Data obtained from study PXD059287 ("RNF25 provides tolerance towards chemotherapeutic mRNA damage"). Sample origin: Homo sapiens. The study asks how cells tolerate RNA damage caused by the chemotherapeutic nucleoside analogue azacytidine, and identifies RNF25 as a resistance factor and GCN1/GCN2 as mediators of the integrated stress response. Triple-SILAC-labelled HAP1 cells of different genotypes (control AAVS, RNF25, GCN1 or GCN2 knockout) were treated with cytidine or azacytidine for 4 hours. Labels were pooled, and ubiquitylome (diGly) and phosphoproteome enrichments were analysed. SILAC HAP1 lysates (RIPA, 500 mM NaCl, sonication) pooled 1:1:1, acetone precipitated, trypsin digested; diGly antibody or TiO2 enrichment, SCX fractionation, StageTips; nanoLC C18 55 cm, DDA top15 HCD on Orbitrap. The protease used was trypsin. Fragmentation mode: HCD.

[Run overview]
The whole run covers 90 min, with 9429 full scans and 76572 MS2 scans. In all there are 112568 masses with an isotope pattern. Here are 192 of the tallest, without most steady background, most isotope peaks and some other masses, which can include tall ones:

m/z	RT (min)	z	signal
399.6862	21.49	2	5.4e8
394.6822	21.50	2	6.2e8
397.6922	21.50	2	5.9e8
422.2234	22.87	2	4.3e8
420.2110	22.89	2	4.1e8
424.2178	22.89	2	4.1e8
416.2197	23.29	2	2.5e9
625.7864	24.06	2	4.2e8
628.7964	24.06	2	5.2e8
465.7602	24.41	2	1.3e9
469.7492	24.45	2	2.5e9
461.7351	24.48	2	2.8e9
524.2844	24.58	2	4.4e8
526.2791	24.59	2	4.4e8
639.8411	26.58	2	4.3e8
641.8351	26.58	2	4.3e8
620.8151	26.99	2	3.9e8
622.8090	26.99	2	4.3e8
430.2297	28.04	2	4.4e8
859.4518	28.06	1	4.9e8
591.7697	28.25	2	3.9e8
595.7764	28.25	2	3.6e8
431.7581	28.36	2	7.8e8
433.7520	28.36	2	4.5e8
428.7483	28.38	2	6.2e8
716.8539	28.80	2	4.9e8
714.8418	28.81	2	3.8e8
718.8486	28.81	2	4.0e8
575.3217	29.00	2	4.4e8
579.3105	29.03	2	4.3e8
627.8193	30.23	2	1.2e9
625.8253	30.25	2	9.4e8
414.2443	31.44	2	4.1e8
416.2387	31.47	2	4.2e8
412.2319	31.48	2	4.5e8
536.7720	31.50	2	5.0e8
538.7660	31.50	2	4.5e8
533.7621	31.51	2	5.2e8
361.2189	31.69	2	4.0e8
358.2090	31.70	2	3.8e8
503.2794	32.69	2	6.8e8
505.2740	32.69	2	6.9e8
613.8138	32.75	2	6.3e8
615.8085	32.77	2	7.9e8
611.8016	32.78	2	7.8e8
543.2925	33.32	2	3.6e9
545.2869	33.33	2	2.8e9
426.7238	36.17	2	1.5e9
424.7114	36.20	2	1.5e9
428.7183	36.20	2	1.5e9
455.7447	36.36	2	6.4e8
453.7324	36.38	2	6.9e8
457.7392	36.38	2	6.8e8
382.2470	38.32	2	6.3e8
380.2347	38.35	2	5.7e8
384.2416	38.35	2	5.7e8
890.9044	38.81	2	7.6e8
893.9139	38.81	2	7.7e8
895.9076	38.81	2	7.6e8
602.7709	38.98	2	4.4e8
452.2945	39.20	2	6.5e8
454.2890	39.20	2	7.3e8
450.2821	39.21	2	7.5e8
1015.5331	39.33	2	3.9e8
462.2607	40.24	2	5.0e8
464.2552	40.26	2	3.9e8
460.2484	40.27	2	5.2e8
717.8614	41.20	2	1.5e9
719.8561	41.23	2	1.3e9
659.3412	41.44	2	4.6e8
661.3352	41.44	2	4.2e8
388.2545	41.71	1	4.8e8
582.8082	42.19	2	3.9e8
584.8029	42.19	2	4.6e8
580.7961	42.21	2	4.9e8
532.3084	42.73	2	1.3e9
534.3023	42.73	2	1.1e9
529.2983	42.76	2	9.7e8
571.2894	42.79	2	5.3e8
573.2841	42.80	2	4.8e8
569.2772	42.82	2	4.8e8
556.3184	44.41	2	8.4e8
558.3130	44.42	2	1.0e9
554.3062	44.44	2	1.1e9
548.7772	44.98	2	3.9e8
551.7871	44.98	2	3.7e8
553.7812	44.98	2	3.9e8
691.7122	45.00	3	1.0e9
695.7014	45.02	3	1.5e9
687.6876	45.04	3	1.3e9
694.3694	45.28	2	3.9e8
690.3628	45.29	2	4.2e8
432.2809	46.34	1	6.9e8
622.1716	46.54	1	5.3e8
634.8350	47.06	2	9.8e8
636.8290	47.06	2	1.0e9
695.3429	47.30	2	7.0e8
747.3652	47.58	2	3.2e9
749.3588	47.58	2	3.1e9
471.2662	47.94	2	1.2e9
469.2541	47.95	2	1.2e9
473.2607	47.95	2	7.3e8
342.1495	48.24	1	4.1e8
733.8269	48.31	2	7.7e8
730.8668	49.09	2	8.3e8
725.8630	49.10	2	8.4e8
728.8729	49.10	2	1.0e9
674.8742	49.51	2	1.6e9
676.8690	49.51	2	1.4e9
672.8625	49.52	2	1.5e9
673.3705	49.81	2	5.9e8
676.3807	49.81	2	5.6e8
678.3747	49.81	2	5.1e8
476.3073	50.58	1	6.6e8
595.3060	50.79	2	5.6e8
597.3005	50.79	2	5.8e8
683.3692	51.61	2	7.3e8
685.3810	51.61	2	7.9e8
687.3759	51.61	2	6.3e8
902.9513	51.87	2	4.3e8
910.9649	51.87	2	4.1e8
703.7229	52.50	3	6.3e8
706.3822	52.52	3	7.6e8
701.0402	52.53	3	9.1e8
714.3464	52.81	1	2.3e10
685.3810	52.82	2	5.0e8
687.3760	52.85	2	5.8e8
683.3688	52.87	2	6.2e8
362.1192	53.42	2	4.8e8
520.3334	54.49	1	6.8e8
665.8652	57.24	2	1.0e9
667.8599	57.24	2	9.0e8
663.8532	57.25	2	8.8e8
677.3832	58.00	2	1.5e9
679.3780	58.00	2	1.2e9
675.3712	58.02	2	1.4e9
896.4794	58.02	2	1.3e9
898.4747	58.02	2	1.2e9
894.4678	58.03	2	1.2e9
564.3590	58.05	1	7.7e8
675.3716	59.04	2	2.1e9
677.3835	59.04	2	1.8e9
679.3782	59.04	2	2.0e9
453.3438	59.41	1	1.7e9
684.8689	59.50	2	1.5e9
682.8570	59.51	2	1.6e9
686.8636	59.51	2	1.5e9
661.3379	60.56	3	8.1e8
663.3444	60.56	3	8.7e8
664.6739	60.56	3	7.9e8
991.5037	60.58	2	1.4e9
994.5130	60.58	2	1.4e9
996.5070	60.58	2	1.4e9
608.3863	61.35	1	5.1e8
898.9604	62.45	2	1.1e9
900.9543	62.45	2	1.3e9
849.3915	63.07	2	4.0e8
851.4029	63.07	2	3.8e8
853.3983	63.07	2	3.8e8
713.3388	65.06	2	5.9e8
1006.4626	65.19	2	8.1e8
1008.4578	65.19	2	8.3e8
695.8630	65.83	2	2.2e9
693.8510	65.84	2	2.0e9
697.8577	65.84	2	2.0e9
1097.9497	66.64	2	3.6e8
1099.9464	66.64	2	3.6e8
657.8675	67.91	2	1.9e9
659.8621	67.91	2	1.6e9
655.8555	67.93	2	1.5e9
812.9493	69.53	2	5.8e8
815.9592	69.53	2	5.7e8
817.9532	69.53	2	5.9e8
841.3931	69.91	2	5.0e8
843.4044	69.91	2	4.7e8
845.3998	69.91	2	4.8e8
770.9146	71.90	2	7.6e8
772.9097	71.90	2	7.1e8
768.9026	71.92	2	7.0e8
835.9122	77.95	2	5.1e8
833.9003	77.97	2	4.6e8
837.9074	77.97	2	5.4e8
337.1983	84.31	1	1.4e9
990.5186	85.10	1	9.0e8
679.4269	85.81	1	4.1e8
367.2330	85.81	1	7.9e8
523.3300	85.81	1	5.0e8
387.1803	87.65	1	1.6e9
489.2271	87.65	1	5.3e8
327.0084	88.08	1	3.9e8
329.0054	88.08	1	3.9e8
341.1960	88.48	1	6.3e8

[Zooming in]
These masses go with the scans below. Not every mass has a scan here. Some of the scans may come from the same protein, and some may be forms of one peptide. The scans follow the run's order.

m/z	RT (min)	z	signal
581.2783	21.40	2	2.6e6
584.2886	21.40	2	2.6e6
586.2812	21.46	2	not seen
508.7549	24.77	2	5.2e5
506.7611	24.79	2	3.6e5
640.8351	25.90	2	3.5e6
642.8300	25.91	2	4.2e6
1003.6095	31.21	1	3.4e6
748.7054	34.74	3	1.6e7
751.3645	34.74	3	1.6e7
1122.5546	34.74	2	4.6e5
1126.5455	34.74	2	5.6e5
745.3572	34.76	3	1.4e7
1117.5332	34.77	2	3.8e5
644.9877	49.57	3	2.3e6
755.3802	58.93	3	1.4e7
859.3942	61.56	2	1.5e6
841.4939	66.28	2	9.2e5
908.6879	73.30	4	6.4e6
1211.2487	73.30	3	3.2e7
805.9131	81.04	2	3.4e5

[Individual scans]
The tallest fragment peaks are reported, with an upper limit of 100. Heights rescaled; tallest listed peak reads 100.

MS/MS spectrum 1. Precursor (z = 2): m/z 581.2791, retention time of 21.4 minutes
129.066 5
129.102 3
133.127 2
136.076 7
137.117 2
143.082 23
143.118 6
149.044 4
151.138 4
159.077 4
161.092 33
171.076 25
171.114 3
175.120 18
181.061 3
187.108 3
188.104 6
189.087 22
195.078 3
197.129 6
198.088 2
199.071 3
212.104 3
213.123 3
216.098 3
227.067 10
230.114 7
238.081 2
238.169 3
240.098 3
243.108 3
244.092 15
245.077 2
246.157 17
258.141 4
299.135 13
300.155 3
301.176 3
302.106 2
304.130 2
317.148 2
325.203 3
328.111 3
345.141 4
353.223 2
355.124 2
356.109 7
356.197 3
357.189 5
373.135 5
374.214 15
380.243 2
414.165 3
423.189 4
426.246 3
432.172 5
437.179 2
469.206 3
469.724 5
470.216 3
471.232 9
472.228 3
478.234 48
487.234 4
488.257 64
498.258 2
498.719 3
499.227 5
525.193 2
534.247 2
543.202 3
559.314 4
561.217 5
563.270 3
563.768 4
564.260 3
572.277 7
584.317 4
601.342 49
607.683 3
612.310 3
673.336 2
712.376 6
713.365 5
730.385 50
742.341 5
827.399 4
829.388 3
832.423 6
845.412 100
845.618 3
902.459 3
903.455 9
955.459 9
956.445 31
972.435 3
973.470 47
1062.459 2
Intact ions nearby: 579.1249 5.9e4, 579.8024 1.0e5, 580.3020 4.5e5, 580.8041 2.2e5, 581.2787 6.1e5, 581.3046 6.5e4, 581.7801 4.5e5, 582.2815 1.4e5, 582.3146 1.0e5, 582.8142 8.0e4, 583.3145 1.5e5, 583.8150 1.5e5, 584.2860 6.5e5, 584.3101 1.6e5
Matches:
* STQDEINQAR (0.99)
Peak assignments:
| m/z | ion |
|---|---|
| 845.412 | y7 |
| 488.257 | y4 |
| 730.385 | y6 |
| 601.342 | y5 |
| 478.234 | y8-H2O^2 |
| 973.470 | y8 |
| 161.092 | a2 |
| 956.445 | y8-NH3 |
| 171.076 | b2-H2O |
| 189.087 | b2 |
| 175.120 | y1 |
| 246.157 | y2 |
| 244.092 | QD internal |
| 374.214 | y3 |
| 299.135 | b3-H2O |
| 227.067 | DE-H2O internal |
| 955.459 | y8-H2O |
| 471.232 | y4-NH3 |
| 230.114 | TQ internal |
| 572.277 | precursor-H2O^2 |
| 712.376 | y6-H2O |
| 357.189 | y3-NH3 |
| 561.217 | b5 |
| 373.135 | QDE internal |
| 713.365 | y6-NH3 |
| 432.172 | b4 |
| 345.141 | TQD internal |
| 827.399 | y7-H2O |
| 487.234 | y8^2 |
| 584.317 | y5-NH3 |
| 414.165 | b4-H2O |
| 212.104 | TQ-H2O internal |
| 216.098 | QD-CO internal |
| 543.202 | b5-H2O |
| 301.176 | y5^2 |
| 243.108 | NQ internal |
| 317.148 | b3 |
| 355.124 | QDE-H2O internal |
| 245.077 | DE internal |

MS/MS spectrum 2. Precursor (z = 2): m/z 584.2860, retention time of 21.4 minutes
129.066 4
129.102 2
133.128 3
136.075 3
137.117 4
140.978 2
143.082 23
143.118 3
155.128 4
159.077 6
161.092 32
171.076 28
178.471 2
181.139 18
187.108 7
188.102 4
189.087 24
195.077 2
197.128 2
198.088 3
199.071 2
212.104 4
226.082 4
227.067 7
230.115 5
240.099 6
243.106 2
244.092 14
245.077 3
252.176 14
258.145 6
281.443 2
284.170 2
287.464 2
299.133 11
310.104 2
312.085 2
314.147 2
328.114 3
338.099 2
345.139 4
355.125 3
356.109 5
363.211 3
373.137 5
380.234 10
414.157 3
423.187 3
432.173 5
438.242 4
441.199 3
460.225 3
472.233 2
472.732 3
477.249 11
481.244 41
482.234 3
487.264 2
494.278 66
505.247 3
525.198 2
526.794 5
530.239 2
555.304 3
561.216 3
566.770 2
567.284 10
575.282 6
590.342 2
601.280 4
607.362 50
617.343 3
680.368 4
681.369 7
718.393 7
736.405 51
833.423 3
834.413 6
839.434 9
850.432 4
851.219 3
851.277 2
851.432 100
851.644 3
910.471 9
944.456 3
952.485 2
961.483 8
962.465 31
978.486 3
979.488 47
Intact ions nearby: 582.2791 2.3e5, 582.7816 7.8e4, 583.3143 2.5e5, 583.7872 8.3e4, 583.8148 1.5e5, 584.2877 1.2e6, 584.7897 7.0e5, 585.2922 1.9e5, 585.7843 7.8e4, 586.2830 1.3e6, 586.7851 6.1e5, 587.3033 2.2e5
Against scan 1, this peptide measures about 6.01 Da heavier. Recurring here: that scan's b2, b4 and b5. Shifted by that mass: that scan's y1 to 181.139, y2 to 252.176, y3 to 380.234, y4 to 494.278, y5 to 607.362.
Matches:
* STQDEINQAR[Label:13C(6)] (0.99)
Peak assignments:
| m/z | ion |
|---|---|
| 851.432 | y7 |
| 494.278 | y4 |
| 736.405 | y6 |
| 607.362 | y5 |
| 979.488 | y8 |
| 481.244 | y8-H2O^2 |
| 161.092 | a2 |
| 962.465 | y8-NH3 |
| 171.076 | b2-H2O |
| 189.087 | b2 |
| 181.139 | y1 |
| 252.176 | y2 |
| 244.092 | QD internal |
| 477.249 | y4-NH3 |
| 299.133 | b3-H2O |
| 380.234 | y3 |
| 961.483 | y8-H2O |
| 227.067 | DE-H2O internal |
| 718.393 | y6-H2O |
| 575.282 | precursor-H2O^2 |
| 432.173 | b4 |
| 373.137 | QDE internal |
| 230.115 | TQ internal |
| 345.139 | TQD internal |
| 212.104 | TQ-H2O internal |
| 355.125 | QDE-H2O internal |
| 363.211 | y3-NH3 |
| 833.423 | y7-H2O |
| 561.216 | b5 |
| 245.077 | DE internal |
| 314.147 | NQA internal |

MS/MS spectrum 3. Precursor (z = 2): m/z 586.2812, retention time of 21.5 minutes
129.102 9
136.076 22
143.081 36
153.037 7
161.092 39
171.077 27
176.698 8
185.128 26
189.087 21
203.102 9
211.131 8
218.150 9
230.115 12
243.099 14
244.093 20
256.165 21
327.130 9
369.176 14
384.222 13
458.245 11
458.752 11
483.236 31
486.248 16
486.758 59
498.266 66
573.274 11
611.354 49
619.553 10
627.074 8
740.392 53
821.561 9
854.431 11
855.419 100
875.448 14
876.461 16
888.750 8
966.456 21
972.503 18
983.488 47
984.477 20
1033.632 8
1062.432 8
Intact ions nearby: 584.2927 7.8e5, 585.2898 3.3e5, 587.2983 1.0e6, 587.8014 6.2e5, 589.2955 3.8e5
Compared with scan 1, this peptide measures about 10.00 Da heavier. Shared peaks include that scan's b2. Moved by the same mass: that scan's y1 to 185.128, y2 to 256.165, y3 to 384.222, y4 to 498.266, y5 to 611.354.
Matches:
* STQDEINQAR[Label:13C(6)15N(4)] (0.99)
Peak assignments:
| m/z | ion |
|---|---|
| 855.419 | y7 |
| 498.266 | y4 |
| 740.392 | y6 |
| 611.354 | y5 |
| 983.488 | y8 |
| 161.092 | a2 |
| 483.236 | y8-H2O^2 |
| 171.077 | b2-H2O |
| 185.128 | y1 |
| 256.165 | y2 |
| 966.456 | y8-NH3 |
| 189.087 | b2 |
| 244.093 | QD internal |
| 384.222 | y3 |
| 230.115 | TQ internal |

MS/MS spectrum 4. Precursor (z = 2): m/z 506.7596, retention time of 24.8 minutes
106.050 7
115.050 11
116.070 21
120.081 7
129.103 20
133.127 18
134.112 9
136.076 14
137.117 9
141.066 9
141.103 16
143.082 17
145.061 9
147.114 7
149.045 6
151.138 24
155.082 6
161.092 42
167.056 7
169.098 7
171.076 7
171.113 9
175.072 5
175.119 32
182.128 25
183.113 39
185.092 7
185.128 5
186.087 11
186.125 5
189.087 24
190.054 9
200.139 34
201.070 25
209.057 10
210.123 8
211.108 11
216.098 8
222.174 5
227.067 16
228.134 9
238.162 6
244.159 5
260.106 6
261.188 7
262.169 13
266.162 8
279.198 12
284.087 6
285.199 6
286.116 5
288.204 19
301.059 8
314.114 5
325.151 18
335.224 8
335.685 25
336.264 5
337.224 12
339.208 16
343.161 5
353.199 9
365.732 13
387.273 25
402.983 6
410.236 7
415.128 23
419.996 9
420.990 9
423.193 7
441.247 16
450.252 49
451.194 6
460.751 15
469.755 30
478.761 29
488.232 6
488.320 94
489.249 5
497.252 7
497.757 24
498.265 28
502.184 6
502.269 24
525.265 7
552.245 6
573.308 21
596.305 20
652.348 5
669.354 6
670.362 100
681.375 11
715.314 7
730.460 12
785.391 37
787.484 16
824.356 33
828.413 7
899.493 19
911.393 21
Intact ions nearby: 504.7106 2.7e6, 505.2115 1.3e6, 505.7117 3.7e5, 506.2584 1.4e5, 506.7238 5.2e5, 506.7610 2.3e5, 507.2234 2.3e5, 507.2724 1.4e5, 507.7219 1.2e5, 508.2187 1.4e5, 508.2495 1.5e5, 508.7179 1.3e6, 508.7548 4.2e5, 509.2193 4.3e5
Matches:
* QVDPAYTGR[Label:13C(6)] (0.99)
Peak assignments:
| m/z | ion |
|---|---|
| 670.362 | y6 |
| 785.391 | y7 |
| 200.139 | a2 |
| 335.685 | y6^2 |
| 502.269 | y4 |
| 497.757 | precursor-H2O^2 |
| 573.308 | y5 |
| 325.151 | b3-H2O |
| 339.208 | y3 |
| 136.076 | immonium Y |
| 211.108 | b2-NH3 |
| 228.134 | b2 |
| 210.123 | b2-H2O |
| 423.193 | b4-NH3 |
| 238.162 | y2 |
| 652.348 | y6-H2O |
| 343.161 | b3 |

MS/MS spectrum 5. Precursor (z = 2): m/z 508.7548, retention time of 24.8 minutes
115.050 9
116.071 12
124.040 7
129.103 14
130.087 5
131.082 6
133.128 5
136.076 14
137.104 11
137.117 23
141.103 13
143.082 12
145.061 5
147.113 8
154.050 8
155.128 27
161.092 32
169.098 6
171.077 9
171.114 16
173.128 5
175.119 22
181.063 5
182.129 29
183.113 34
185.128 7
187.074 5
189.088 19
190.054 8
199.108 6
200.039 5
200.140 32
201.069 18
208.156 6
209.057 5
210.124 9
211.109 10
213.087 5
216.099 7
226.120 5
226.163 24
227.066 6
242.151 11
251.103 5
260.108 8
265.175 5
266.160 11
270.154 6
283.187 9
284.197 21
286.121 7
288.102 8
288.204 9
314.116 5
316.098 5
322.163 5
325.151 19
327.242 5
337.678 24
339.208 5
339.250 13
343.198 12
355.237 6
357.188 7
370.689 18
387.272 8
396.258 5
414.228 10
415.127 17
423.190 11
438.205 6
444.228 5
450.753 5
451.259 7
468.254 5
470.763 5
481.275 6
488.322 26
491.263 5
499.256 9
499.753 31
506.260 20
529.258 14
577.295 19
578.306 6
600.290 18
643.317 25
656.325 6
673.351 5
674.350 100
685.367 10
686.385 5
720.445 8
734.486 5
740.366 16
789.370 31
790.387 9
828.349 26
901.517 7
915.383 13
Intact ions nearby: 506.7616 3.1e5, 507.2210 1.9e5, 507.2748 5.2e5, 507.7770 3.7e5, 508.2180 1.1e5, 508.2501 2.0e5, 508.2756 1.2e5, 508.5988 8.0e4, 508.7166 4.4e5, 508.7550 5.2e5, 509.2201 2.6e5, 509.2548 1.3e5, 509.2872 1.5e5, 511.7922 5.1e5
Against scan 4, the neutral mass is about 3.99 Da heavier. Shifted by that mass: that scan's y2 to 242.151, y3 to 343.198, y4 to 506.260, y5 to 577.295, y6 to 674.350.
Matches:
* QVDPAYTGR[Label:13C(6)15N(4)] (0.99)
Peak assignments:
| m/z | ion |
|---|---|
| 674.350 | y6 |
| 200.140 | a2 |
| 499.753 | precursor-H2O^2 |
| 789.370 | y7 |
| 337.678 | y6^2 |
| 506.260 | y4 |
| 577.295 | y5 |
| 325.151 | b3-H2O |
| 136.076 | immonium Y |
| 343.198 | y3 |
| 423.190 | b4-NH3 |
| 242.151 | y2 |
| 211.109 | b2-NH3 |
| 210.124 | b2-H2O |
| 185.128 | y1 |

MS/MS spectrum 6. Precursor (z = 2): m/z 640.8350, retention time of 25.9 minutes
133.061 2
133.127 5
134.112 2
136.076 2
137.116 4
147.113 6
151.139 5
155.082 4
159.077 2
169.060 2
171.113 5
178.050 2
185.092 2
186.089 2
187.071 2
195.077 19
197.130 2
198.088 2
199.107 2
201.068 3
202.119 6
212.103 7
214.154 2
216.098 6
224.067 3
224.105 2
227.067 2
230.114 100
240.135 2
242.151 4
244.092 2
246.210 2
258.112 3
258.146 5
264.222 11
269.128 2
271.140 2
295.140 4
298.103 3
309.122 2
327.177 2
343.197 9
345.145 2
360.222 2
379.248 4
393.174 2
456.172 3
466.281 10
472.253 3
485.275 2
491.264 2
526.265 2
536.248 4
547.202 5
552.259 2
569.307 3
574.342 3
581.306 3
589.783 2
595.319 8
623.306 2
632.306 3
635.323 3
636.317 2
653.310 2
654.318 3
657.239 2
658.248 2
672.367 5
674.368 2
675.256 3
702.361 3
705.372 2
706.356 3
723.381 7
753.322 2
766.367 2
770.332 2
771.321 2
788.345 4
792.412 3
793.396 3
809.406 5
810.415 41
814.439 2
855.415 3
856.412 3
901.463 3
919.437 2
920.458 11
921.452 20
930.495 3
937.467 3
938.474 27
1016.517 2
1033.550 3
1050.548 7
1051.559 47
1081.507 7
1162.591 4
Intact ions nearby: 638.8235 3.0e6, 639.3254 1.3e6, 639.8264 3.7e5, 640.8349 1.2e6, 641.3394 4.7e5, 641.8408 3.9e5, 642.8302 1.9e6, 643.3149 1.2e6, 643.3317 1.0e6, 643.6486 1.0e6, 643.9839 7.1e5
Matches:
* TQIQSQESDLK[Label:2H(4)] (0.99)
Peak assignments:
| m/z | ion |
|---|---|
| 230.114 | b2 |
| 1051.559 | y9 |
| 810.415 | y7 |
| 938.474 | y8 |
| 921.452 | y8-NH3 |
| 264.222 | y2 |
| 920.458 | y8-H2O |
| 466.281 | y4 |
| 343.197 | b3 |
| 595.319 | y5 |
| 212.103 | b2-H2O |
| 723.381 | y6 |
| 202.119 | a2 |
| 216.098 | QS internal |
| 151.139 | y1 |
| 133.127 | y1-H2O |
| 242.151 | QI internal |
| 1162.591 | y10-NH3 |
| 379.248 | y3 |
| 1033.550 | y9-H2O |
| 792.412 | y7-H2O |
| 793.396 | y7-NH3 |
| 581.306 | y10-H2O^2 |
| 706.356 | y6-NH3 |
| 134.112 | y1-NH3 |
| 705.372 | y6-H2O |
| 214.154 | QI-CO internal |
| 198.088 | QS-H2O internal |
| 246.210 | y2-H2O |

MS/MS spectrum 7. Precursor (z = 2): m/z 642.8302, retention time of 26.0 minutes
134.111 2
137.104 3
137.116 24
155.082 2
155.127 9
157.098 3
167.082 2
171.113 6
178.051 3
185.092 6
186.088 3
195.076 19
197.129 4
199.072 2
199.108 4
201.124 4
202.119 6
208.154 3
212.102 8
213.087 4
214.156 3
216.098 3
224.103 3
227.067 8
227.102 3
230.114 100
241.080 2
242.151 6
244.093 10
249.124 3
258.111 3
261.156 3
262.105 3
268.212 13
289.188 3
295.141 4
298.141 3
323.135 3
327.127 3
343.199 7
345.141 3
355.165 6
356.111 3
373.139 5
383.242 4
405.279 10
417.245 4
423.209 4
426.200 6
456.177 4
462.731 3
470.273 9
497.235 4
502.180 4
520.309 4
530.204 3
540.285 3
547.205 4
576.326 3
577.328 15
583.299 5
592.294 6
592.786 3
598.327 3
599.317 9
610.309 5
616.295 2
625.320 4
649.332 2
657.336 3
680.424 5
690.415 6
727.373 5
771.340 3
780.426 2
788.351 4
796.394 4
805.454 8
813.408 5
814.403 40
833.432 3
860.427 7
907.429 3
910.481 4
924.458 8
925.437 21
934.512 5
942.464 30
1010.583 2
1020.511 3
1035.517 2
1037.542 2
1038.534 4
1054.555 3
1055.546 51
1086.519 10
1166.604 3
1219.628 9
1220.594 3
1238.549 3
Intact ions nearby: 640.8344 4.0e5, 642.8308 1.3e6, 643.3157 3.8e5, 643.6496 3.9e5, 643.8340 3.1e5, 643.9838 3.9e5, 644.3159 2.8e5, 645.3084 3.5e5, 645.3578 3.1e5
Compared with scan 6, this peptide measures about 3.99 Da heavier. The peaks in common include that scan's b2 and b3. Shifted by that mass: scan 6's y1 to 155.127, y2 to 268.212, y3 to 383.242, y4 to 470.273, y5 to 599.317.
Matches:
* TQIQSQESDLK[Label:13C(6)15N(2)] (0.99)
Peak assignments:
| m/z | ion |
|---|---|
| 230.114 | b2 |
| 1055.546 | y9 |
| 814.403 | y7 |
| 942.464 | y8 |
| 137.116 | y1-H2O |
| 925.437 | y8-NH3 |
| 268.212 | y2 |
| 599.317 | y5 |
| 470.273 | y4 |
| 155.127 | y1 |
| 924.458 | y8-H2O |
| 212.102 | b2-H2O |
| 343.199 | b3 |
| 242.151 | QI internal |
| 202.119 | a2 |
| 583.299 | y10-H2O^2 |
| 727.373 | y6 |
| 796.394 | y7-H2O |
| 213.087 | b2-NH3 |
| 383.242 | y3 |
| 258.111 | QE internal |
| 216.098 | QS internal |
| 214.156 | QI-CO internal |
| 462.731 | y8-H2O^2 |
| 540.285 | b5-H2O |
| 345.141 | SQE internal |
| 1037.542 | y9-H2O |

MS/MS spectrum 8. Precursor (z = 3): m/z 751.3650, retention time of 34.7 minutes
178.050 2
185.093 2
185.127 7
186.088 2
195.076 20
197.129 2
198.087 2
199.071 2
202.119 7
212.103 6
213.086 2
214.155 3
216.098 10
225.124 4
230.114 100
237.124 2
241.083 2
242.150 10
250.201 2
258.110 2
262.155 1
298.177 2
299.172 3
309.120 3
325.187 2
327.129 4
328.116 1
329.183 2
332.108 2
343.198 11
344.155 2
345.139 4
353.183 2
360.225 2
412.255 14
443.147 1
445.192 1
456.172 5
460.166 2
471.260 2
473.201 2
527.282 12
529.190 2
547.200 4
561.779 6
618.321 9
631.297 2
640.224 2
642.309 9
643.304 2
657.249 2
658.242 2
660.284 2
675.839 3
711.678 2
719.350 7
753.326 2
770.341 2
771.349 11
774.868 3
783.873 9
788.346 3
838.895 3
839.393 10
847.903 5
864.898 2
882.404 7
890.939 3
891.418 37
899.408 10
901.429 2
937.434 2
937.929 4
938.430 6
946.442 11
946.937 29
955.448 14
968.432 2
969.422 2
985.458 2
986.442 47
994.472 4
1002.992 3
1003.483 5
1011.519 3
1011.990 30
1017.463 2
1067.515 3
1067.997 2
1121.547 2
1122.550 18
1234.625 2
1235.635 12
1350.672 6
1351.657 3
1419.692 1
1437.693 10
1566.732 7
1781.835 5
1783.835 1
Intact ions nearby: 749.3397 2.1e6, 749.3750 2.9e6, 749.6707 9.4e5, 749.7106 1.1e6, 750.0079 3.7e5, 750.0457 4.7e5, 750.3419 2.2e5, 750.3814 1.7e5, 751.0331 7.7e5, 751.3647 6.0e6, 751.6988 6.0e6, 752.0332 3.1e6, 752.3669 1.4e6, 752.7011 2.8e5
Against scan 7, this peptide measures about 967.43 Da heavier. Shared peaks include that scan's b2 and b3. Shifted by that mass: scan 7's y1 to 1122.550 (y9 here), y2 to 1235.635 (y10 here), y3 to 1350.672 (y11 here), y4 to 1437.693 (y12 here), y5 to 1566.732 (y13 here).
Matches:
* TQIQSQESDLK[Label:13C(6)15N(2)]SQEDDLNR[Label:13C(6)15N(4)] (0.99)
Peak assignments:
| m/z | ion |
|---|---|
| 230.114 | b2 |
| 986.442 | y8 |
| 891.418 | y15^2 |
| 1011.990 | y17^2 |
| 946.937 | y16-NH3^2 |
| 1122.550 | y9 |
| 955.448 | y16^2 |
| 412.255 | y3 |
| 1235.635 | y10 |
| 527.282 | y4 |
| 946.442 | y16-H2O^2 |
| 771.349 | y6 |
| 343.198 | b3 |
| 242.150 | QI internal |
| 899.408 | y7 |
| 1437.693 | y12 |
| 216.098 | QS internal |
| 839.393 | y14-NH3^2 |
| 642.309 | y5 |
| 783.873 | y13^2 |
| 618.321 | y10^2 |
| 1566.732 | y13 |
| 202.119 | a2 |
| 719.350 | y12^2 |
| 185.127 | y1 |
| 212.103 | b2-H2O |
| 561.779 | y9^2 |
| 1350.672 | y11 |
| 847.903 | y14^2 |
| 1003.483 | y17-NH3^2 |
| 1781.835 | y15 |
| 327.129 | SQE-H2O internal |
| 345.139 | SQE internal |
| 774.868 | y13-H2O^2 |
| 838.895 | y14-H2O^2 |
| 1002.992 | y17-H2O^2 |
| 299.172 | y2 |
| 214.155 | QI-CO internal |
| 1067.515 | y18-NH3^2 |
| 675.839 | y11^2 |
| 213.086 | b2-NH3 |
| 969.422 | y8-NH3 |
| 471.260 | b4 |
| 198.087 | QS-H2O internal |
| 258.110 | QE internal |
| 325.187 | b3-H2O |
| 250.201 | LK[Label:13C(6)15N(2)] internal |
| 332.108 | ESD internal |
| 968.432 | y8-H2O |
| 329.183 | IQS internal |
| 344.155 | QSQ internal |
| 460.166 | QESD internal |
| 473.201 | QSQE internal |
| 1419.692 | y12-H2O |
| 445.192 | ESDL internal |

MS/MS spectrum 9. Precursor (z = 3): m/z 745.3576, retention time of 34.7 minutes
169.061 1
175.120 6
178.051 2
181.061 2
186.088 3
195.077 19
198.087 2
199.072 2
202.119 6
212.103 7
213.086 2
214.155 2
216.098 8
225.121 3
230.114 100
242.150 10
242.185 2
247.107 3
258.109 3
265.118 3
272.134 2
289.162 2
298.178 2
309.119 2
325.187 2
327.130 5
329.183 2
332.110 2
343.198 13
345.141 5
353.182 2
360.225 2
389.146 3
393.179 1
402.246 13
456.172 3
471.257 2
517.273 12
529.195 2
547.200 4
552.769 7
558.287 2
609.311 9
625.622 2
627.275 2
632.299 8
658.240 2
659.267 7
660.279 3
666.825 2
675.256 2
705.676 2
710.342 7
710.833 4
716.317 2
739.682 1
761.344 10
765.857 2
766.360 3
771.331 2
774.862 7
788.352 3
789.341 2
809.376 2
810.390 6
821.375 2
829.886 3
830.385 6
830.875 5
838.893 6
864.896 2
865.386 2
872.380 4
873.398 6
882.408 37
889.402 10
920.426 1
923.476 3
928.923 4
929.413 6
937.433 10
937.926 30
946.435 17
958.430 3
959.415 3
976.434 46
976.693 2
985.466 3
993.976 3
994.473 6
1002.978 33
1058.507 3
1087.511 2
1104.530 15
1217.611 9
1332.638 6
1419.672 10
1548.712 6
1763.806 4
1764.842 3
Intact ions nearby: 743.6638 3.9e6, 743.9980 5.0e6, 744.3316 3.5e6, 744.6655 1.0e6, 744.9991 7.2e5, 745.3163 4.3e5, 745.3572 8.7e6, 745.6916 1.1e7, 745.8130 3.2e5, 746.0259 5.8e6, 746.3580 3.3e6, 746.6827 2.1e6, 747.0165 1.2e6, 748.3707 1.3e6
Compared with scan 8, the neutral mass is about 18.02 Da lighter. Recurring here: that scan's b2, b3 and b4. Moved by the same mass, divided by the ion's charge: scan 8's y9 to 1104.530, y9^2 to 552.769, y10 to 1217.611, y10^2 to 609.311, y11 to 1332.638.
Matches:
* TQIQSQESDLKSQEDDLNR (0.99)
Peak assignments:
| m/z | ion |
|---|---|
| 230.114 | b2 |
| 976.434 | y8 |
| 882.408 | y15^2 |
| 1002.978 | y17^2 |
| 937.926 | y16-NH3^2 |
| 946.435 | y16^2 |
| 1104.530 | y9 |
| 402.246 | y3 |
| 343.198 | b3 |
| 517.273 | y4 |
| 937.433 | y16-H2O^2 |
| 761.344 | y6 |
| 889.402 | y7 |
| 242.150 | QI internal |
| 1419.672 | y12 |
| 609.311 | y10^2 |
| 1217.611 | y10 |
| 632.299 | y5 |
| 216.098 | QS internal |
| 212.103 | b2-H2O |
| 710.342 | y12^2 |
| 552.769 | y9^2 |
| 774.862 | y13^2 |
| 838.893 | y14^2 |
| 830.385 | y14-NH3^2 |
| 1548.712 | y13 |
| 202.119 | a2 |
| 994.473 | y17-NH3^2 |
| 1332.638 | y11 |
| 873.398 | y15-H2O^2 |
| 175.120 | y1 |
| 345.141 | SQE internal |
| 327.130 | SQE-H2O internal |
| 1763.806 | y15 |
| 872.380 | y7-NH3 |
| 959.415 | y8-NH3 |
| 258.109 | QE internal |
| 829.886 | y14-H2O^2 |
| 993.976 | y17-H2O^2 |
| 766.360 | y13-H2O^2 M+1 |
| 958.430 | y8-H2O |
| 289.162 | y2 |
| 214.155 | QI-CO internal |
| 332.110 | ESD internal |
| 666.825 | y11^2 |
| 325.187 | b3-H2O |
| 765.857 | y13-H2O^2 |
| 471.257 | b4 |
| 242.185 | LK internal |
| 198.087 | QS-H2O internal |
| 329.183 | IQS internal |
| 558.287 | b5 |
| 213.086 | b2-NH3 |
| 1087.511 | y9-NH3 |
| 272.134 | y2-NH3 |
| 739.682 | precursor-NH3^3 |

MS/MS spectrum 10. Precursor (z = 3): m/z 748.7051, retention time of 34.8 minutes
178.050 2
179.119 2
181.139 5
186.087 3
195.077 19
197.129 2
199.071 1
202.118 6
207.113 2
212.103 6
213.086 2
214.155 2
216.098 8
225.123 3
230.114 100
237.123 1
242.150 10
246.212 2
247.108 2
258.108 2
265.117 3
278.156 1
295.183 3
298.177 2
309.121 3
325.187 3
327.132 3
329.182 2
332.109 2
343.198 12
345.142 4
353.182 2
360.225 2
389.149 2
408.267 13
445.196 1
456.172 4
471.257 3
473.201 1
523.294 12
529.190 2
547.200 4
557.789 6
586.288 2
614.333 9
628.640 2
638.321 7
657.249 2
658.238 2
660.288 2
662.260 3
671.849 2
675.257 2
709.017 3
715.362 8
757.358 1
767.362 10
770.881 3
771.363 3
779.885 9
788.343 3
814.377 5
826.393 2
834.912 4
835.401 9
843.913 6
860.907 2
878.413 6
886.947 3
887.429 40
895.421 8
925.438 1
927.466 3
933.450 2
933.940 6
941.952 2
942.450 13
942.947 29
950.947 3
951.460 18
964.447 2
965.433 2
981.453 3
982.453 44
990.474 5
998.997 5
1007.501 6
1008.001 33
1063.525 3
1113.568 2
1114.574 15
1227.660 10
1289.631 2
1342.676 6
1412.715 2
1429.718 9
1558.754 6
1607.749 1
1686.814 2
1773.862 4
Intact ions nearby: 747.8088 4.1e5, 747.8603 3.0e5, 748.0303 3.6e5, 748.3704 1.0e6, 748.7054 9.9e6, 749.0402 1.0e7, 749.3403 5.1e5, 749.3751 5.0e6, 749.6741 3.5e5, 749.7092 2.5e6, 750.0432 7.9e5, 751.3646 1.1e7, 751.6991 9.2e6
Compared with scan 9, this peptide measures about 10.04 Da heavier. Shared peaks include that scan's b2, b3 and b4. Moved by the same mass, divided by the ion's charge: that scan's y9 to 1114.574, y9^2 to 557.789, y10 to 1227.660, y10^2 to 614.333, y11 to 1342.676.
Matches:
* TQIQSQESDLK[Label:2H(4)]SQEDDLNR[Label:13C(6)] (0.99)
Peak assignments:
| m/z | ion |
|---|---|
| 230.114 | b2 |
| 982.453 | y8 |
| 887.429 | y15^2 |
| 1008.001 | y17^2 |
| 942.947 | y16-NH3^2 |
| 951.460 | y16^2 |
| 1114.574 | y9 |
| 942.450 | y16-H2O^2 |
| 408.267 | y3 |
| 523.294 | y4 |
| 343.198 | b3 |
| 1227.660 | y10 |
| 242.150 | QI internal |
| 767.362 | y6 |
| 835.401 | y14-NH3^2 |
| 1429.718 | y12 |
| 614.333 | y10^2 |
| 779.885 | y13^2 |
| 895.421 | y7 |
| 715.362 | y12^2 |
| 216.098 | QS internal |
| 638.321 | y5 |
| 557.789 | y9^2 |
| 202.118 | a2 |
| 843.913 | y14^2 |
| 1558.754 | y13 |
| 1342.676 | y11 |
| 212.103 | b2-H2O |
| 181.139 | y1 |
| 998.997 | y17-H2O^2 |
| 1773.862 | y15 |
| 345.142 | SQE internal |
| 834.912 | y14-H2O^2 |
| 770.881 | y13-H2O^2 |
| 295.183 | y2 |
| 771.363 | y13-NH3^2 |
| 327.132 | SQE-H2O internal |
| 1063.525 | y18-NH3^2 |
| 325.187 | b3-H2O |
| 471.257 | b4 |
| 332.109 | ESD internal |
| 213.086 | b2-NH3 |
| 329.182 | IQS internal |
| 965.433 | y8-NH3 |
| 964.447 | y8-H2O |
| 671.849 | y11^2 |
| 214.155 | QI-CO internal |
| 258.108 | QE internal |
| 246.212 | LK[Label:2H(4)] internal |
| 1686.814 | y14 |
| 278.156 | y2-NH3 |
| 445.196 | ESDL internal |
| 473.201 | QSQE internal |

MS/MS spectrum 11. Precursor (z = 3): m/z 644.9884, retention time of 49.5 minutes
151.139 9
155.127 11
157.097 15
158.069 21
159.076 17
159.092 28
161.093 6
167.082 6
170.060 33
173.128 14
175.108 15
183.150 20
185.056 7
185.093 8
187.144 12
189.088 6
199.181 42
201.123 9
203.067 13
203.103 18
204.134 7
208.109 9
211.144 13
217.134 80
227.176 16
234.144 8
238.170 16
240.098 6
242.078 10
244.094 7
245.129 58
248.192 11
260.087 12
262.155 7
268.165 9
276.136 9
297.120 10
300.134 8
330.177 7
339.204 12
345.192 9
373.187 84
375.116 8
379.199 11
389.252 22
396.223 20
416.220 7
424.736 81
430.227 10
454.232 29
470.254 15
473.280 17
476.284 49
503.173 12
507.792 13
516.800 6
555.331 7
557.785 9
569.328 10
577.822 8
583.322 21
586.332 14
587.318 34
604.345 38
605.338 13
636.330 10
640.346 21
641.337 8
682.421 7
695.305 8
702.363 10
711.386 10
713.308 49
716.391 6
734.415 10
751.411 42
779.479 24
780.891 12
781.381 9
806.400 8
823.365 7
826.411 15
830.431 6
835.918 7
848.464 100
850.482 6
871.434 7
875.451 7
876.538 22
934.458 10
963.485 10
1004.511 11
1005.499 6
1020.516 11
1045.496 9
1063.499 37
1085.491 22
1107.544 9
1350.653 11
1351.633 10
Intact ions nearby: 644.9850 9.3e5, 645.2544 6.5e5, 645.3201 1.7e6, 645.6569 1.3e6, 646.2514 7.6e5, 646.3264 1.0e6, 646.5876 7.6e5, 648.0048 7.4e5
Matches:
* PFQPLGADSGDPFQSK[GG]K (0.75)
* PFQPLGADSGDPFQSKK[GG] (0.25)
The fragments leave the site open.
Peak assignments, taking the likeliest candidate:
| m/z | ion |
|---|---|
| 848.464 | y6 |
| 373.187 | b3 |
| 424.736 | y6^2 |
| 217.134 | a2 |
| 245.129 | b2 |
| 476.284 | y3 |
| 751.411 | y5 |
| 604.345 | y4 |
| 587.318 | y4-NH3 |
| 454.232 | PLGAD internal |
| 389.252 | y2 |
| 1085.491 | b11 |
| 583.322 | b5 |
| 640.346 | b6 |
| 183.150 | PL-CO internal |
| 396.223 | QPLG internal |
| 826.411 | b8 |
| 586.332 | y4-H2O |
| 211.144 | PL internal |
| 203.067 | DS internal |
| 780.891 | y14^2 |
| 260.087 | DSG internal |
| 339.204 | QPL internal |
| 1020.516 | y8 |
| 711.386 | b7 |
| 702.363 | PFQSK[GG] internal |
| 963.485 | y7 |
| 242.078 | DSG-H2O internal |
| 1107.544 | y9 |
| 345.192 | a3 |
| 276.136 | FQ internal |
| 268.165 | PLG internal |
| 375.116 | DSGD internal |
| 244.094 | GAD internal |
| 330.177 | SK[GG] internal |
| 416.220 | y6-NH3^2 |
| 835.918 | y15-H2O^2 |
| 555.331 | a5 |
| 185.056 | DS-H2O internal |

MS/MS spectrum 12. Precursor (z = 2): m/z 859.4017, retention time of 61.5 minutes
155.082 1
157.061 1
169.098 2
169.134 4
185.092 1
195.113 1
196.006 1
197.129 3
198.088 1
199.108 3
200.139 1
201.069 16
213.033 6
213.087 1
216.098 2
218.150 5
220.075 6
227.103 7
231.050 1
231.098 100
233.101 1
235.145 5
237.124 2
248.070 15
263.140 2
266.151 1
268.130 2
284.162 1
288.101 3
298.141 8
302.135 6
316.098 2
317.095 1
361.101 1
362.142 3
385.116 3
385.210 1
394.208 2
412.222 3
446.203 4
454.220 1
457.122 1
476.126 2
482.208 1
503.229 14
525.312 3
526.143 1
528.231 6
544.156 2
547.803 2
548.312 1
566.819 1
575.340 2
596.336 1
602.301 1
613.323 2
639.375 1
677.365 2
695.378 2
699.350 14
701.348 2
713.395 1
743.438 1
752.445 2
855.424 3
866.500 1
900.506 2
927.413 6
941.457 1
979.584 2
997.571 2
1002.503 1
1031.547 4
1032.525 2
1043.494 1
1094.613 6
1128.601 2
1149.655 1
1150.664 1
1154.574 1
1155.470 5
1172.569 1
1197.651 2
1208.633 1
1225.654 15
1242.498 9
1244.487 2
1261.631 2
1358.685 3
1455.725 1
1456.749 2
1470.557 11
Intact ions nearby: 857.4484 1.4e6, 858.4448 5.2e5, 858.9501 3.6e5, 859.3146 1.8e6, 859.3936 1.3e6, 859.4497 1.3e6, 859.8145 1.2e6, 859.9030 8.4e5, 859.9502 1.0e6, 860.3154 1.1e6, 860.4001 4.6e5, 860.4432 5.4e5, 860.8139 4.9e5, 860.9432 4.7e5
Matches:
* STPVSQLGSADFPEAPD (0.85)
* anything else (0.15)
Peak assignments:
| m/z | ion |
|---|---|
| 231.098 | y2 |
| 298.141 | PEA internal |
| 528.231 | y5 |
| 302.135 | y3 |
| 412.222 | PVSQ internal |
| 268.130 | b3-H2O |
| 216.098 | GSA internal |
| 695.378 | b7-H2O |
| 284.162 | PVS internal |
| 1172.569 | b12-H2O |
| 1043.494 | b11 |
| 266.151 | PVS-H2O internal |
| 385.210 | b4 |
| 213.087 | y2-H2O |
| 198.088 | GSA-H2O internal |

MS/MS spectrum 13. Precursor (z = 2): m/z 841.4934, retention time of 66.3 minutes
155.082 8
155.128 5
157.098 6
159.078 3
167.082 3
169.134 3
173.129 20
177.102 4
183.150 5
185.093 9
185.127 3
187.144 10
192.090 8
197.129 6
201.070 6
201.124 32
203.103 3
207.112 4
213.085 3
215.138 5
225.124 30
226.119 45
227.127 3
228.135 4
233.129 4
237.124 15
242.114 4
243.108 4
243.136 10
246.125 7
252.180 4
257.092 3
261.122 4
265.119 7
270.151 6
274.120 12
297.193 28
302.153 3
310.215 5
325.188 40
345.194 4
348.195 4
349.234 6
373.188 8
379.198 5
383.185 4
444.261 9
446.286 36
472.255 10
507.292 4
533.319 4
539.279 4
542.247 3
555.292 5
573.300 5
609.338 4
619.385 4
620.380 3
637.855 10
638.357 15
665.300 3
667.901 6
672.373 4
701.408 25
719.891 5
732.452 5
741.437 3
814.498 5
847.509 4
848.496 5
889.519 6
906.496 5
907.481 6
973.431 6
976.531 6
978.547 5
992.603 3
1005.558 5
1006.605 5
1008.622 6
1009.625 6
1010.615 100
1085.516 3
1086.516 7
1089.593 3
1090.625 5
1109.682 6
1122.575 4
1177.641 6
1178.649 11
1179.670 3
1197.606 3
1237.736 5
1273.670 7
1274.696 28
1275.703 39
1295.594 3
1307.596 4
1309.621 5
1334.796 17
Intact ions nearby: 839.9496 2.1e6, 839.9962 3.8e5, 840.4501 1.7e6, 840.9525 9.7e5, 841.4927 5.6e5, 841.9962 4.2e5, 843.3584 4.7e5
Matches:
* TVFPGAVPVLPASPPPK[Label:13C(6)15N(2)] (0.99)
Peak assignments:
| m/z | ion |
|---|---|
| 1010.615 | y10 |
| 226.119 | PGA internal |
| 325.188 | PGAV internal |
| 446.286 | y4 |
| 201.124 | b2 |
| 701.408 | y7 |
| 173.129 | a2 |
| 1334.796 | y14 |
| 373.188 | FPGA internal |
| 1109.682 | y11 |
| 667.901 | y14^2 |
| 349.234 | y3 |
| 573.300 | b6 |
| 155.128 | y1 |
| 814.498 | y8 |
| 1237.736 | y13 |
| 310.215 | PVL internal |
| 555.292 | b6-H2O |
| 379.198 | SPPP internal |
| 672.373 | b7 |
| 252.180 | y2 |
| 348.195 | b3 |
| 533.319 | y5 |
| 228.135 | GAV internal |
| 992.603 | y10-H2O |
| 741.437 | y15^2 |
| 302.153 | FPG internal |

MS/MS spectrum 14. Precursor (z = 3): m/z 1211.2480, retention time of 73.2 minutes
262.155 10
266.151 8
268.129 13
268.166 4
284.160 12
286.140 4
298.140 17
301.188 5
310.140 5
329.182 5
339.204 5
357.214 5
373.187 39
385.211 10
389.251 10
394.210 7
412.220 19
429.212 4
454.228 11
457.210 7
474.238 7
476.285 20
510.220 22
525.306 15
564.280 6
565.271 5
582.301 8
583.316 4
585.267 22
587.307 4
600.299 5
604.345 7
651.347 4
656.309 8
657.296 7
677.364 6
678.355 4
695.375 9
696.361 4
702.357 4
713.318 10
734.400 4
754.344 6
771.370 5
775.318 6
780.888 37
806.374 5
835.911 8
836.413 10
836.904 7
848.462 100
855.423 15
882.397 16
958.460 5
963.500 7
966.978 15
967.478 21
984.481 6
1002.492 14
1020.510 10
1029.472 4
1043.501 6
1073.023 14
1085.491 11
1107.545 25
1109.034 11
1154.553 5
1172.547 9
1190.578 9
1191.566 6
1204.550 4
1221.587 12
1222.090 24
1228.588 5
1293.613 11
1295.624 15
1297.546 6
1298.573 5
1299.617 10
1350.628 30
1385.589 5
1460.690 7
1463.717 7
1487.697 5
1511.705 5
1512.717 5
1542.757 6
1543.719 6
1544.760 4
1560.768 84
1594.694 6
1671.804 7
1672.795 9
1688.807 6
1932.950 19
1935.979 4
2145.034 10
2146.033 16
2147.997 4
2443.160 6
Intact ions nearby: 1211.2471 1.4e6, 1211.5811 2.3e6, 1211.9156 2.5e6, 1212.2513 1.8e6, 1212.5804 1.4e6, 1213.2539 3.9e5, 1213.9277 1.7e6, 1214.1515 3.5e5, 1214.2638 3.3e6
Against scan 12, the neutral mass is about 1913.93 Da heavier. Shared peaks include scan 12's b4 and b11. Moved by the same mass: scan 12's y2 to 2145.034 (y19 here).
Matches:
* STPVSQLGSADFPEAPDPFQPLGADSGDPFQSK[GG]K (0.98)
Peak assignments:
| m/z | ion |
|---|---|
| 848.462 | y6 |
| 1560.768 | y14 |
| 373.187 | PFQ internal |
| 780.888 | y14^2 |
| 1350.628 | y12 |
| 1107.545 | y9 |
| 1222.090 | y22^2 M+1 |
| 510.220 | PEAPD internal |
| 585.267 | PDPFQ internal |
| 967.478 | y17^2 M+1 |
| 476.285 | y3 |
| 412.220 | PVSQ internal |
| 1932.950 | y17 |
| 298.140 | PEA internal |
| 2146.033 | y19 M+1 |
| 966.978 | y17^2 |
| 525.306 | PVSQL internal |
| 1073.023 | y19^2 |
| 1002.492 | y8-H2O |
| 268.129 | b3-H2O |
| 284.160 | PVS internal |
| 1221.587 | y22^2 |
| 1293.613 | y11 |
| 454.228 | b5-H2O |
| 389.251 | y2 |
| 2145.034 | y19 |
| 836.413 | y15-NH3^2 |
| 385.211 | b4 |
| 1020.510 | y8 |
| 1672.795 | y15-NH3 M+1 |
| 1190.578 | b12 |
| 695.375 | b7-H2O |
| 1172.547 | b12-H2O |
| 835.911 | y15-H2O^2 |
| 266.151 | PVS-H2O internal |
| 604.345 | y4 |
| 1671.804 | y15-NH3 |
| 963.500 | y7 |
| 457.210 | PDPF internal |
| 1463.717 | y13 |
| 1688.807 | y15 |
| 1043.501 | b11 |
| 1542.757 | y14-H2O |
| 600.299 | b6 |
| 1487.697 | b15 |
| 958.460 | y17-NH3^2 |
| 339.204 | QPL internal |
| 310.140 | PDP internal |
| 329.182 | SQL internal |
| 357.214 | a4 |
| 696.361 | b7-NH3 |
| 702.357 | PFQSK[GG] internal |
| 587.307 | y4-NH3 |
| 286.140 | b3 |
| 1204.550 | y10-H2O |
| 268.166 | PLG internal |

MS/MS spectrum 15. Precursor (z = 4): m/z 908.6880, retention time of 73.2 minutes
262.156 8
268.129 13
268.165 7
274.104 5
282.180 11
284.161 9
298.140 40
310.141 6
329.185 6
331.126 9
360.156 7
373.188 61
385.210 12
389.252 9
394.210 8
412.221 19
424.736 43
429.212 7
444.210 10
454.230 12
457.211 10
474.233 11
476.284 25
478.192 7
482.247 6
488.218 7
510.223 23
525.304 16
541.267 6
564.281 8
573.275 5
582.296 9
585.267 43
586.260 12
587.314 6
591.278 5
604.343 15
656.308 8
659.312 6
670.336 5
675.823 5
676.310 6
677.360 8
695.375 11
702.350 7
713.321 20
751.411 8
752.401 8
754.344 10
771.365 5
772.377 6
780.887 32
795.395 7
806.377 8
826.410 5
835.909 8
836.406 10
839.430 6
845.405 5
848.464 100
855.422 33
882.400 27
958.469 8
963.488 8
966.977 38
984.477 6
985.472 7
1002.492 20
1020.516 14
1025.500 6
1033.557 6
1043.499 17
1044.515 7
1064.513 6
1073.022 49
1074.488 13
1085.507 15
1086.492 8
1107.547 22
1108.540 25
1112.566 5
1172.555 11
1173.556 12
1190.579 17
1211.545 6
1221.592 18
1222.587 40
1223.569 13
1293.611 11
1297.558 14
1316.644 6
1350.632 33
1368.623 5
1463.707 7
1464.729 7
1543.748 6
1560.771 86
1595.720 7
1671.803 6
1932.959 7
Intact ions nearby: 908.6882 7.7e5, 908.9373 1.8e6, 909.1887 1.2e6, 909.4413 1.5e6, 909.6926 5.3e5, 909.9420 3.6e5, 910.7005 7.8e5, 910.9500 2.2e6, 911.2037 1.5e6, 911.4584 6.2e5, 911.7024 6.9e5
The same neutral mass as scan 14, at another charge and at about the same time. Shared peaks include scan 14's y12, y13, y14, y14^2, y17, y17^2, y19^2 and y22^2.
Matches:
* STPVSQLGSADFPEAPDPFQPLGADSGDPFQSK[GG]K (0.99)
Peak assignments:
| m/z | ion |
|---|---|
| 848.464 | y6 |
| 1560.771 | y14 |
| 373.188 | PFQ internal |
| 1073.022 | y19^2 |
| 585.267 | PDPFQ internal |
| 424.736 | y6^2 |
| 298.140 | PEA internal |
| 1222.587 | y10 |
| 966.977 | y17^2 |
| 1350.632 | y12 |
| 780.887 | y14^2 |
| 476.284 | y3 |
| 1108.540 | y20^2 |
| 510.223 | PEAPD internal |
| 1107.547 | y9 |
| 1002.492 | y8-H2O |
| 412.221 | PVSQ internal |
| 1221.592 | y22^2 |
| 1190.579 | b12 |
| 1043.499 | b11 |
| 525.304 | PVSQL internal |
| 604.343 | y4 |
| 1020.516 | y8 |
| 268.129 | b3-H2O |
| 454.230 | b5-H2O |
| 1173.556 | b12-NH3 |
| 385.210 | b4 |
| 1293.611 | y11 |
| 695.375 | b7-H2O |
| 1172.555 | b12-H2O |
| 836.406 | y15-NH3^2 |
| 457.211 | PDPF internal |
| 389.252 | y2 |
| 582.296 | b6-H2O |
| 331.126 | GSAD internal |
| 284.161 | PVS internal |
| 963.488 | y7 |
| 751.411 | y5 |
| 958.469 | y17-NH3^2 |
| 752.401 | b8-H2O |
| 835.909 | y15-H2O^2 |
| 268.165 | PLG internal |
| 1932.959 | y17 |
| 360.156 | DFP internal |
| 488.218 | DPFQ internal |
| 1463.707 | y13 |
| 329.185 | SQL internal |
| 1064.513 | y19-NH3^2 |
| 1025.500 | b11-H2O |
| 1671.803 | y15-NH3 |
| 482.247 | y7^2 |
| 587.314 | y4-NH3 |
| 541.267 | PLGADS internal |
| 1543.748 | y14-NH3 |
| 772.377 | y14-NH3^2 |
| 310.141 | PDP internal |
| 839.430 | b9-H2O |
| 274.104 | SAD internal |
| 675.823 | y12^2 |

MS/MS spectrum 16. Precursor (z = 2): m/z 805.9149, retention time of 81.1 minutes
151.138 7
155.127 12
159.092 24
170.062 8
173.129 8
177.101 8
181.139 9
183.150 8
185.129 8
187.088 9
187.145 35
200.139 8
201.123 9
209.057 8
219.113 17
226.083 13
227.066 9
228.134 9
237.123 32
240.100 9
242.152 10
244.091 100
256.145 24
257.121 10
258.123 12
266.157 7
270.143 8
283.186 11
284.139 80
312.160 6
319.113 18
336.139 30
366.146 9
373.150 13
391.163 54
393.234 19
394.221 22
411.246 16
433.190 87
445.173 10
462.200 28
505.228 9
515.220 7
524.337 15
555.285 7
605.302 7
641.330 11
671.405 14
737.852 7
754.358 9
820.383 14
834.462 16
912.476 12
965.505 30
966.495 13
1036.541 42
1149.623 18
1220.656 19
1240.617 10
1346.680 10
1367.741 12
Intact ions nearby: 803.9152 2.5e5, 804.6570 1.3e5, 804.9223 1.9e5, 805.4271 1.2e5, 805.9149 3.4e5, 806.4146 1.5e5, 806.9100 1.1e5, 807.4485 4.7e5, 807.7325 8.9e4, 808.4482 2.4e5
Matches:
* DQFALAMYFIQQK[Label:13C(6)15N(2)] (0.99)
Peak assignments:
| m/z | ion |
|---|---|
| 244.091 | b2 |
| 391.163 | b3 |
| 1036.541 | y8 |
| 965.505 | y7 |
| 462.200 | b4 |
| 394.221 | y3-NH3 |
| 393.234 | y3-H2O |
| 1220.656 | y10 |
| 1149.623 | y9 |
| 219.113 | FA internal |
| 834.462 | y6 |
| 411.246 | y3 |
| 524.337 | y4 |
| 671.405 | y5 |
| 373.150 | b3-H2O |
| 226.083 | b2-H2O |
| 1367.741 | y11 |
| 155.127 | y1 |
| 283.186 | y2 |
| 242.152 | IQ internal |
| 445.173 | b4-NH3 |
| 366.146 | AMY internal |
| 227.066 | b2-NH3 |
| 185.129 | AL internal |
| 266.157 | y2-NH3 |

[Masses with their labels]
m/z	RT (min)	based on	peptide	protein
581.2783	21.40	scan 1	STQDEINQAR	EPS15L1
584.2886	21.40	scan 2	STQDEINQAR[Label:13C(6)]	EPS15L1
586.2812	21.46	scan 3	STQDEINQAR[Label:13C(6)15N(4)]	EPS15L1
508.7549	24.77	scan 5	QVDPAYTGR[Label:13C(6)15N(4)]	EPS15L1
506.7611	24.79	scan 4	QVDPAYTGR[Label:13C(6)]	EPS15L1
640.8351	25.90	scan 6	TQIQSQESDLK[Label:2H(4)]	EPS15L1
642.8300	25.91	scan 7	TQIQSQESDLK[Label:13C(6)15N(2)]	EPS15L1
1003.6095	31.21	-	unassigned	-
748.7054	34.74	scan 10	TQIQSQESDLK[Label:2H(4)]SQEDDLNR[Label:13C(6)]	EPS15L1
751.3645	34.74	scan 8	TQIQSQESDLK[Label:13C(6)15N(2)]SQEDDLNR[Label:13C(6)15N(4)]	EPS15L1
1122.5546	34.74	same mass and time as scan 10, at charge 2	TQIQSQESDLK[Label:2H(4)]SQEDDLNR[Label:13C(6)]	EPS15L1
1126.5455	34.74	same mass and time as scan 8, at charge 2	TQIQSQESDLK[Label:13C(6)15N(2)]SQEDDLNR[Label:13C(6)15N(4)]	EPS15L1
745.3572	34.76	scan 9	TQIQSQESDLKSQEDDLNR	EPS15L1
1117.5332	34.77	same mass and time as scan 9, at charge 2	TQIQSQESDLKSQEDDLNR	EPS15L1
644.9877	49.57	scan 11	PFQPLGADSGDPFQSK[GG]K (site uncertain)	EPS15L1
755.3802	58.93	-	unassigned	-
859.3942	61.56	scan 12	STPVSQLGSADFPEAPD	EPS15L1
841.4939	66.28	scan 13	TVFPGAVPVLPASPPPK[Label:13C(6)15N(2)]	EPS15L1
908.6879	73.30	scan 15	STPVSQLGSADFPEAPDPFQPLGADSGDPFQSK[GG]K	EPS15L1
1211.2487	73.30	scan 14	STPVSQLGSADFPEAPDPFQPLGADSGDPFQSK[GG]K	EPS15L1
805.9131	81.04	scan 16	DQFALAMYFIQQK[Label:13C(6)15N(2)]	EPS15L1

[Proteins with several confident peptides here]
- Scans 1, 2, 3, 4, 5, 6, 7, 8, 9, 10, 11, 12, 13, 14, 15 and 16: 9 peptides of Epidermal growth factor receptor substrate 15-like 1 (EPS15L1, Q9UBC2). These scans cover residues 25-33, 217-233, 331-343, 482-500, 535-544 and 796-829 of its 864 residues.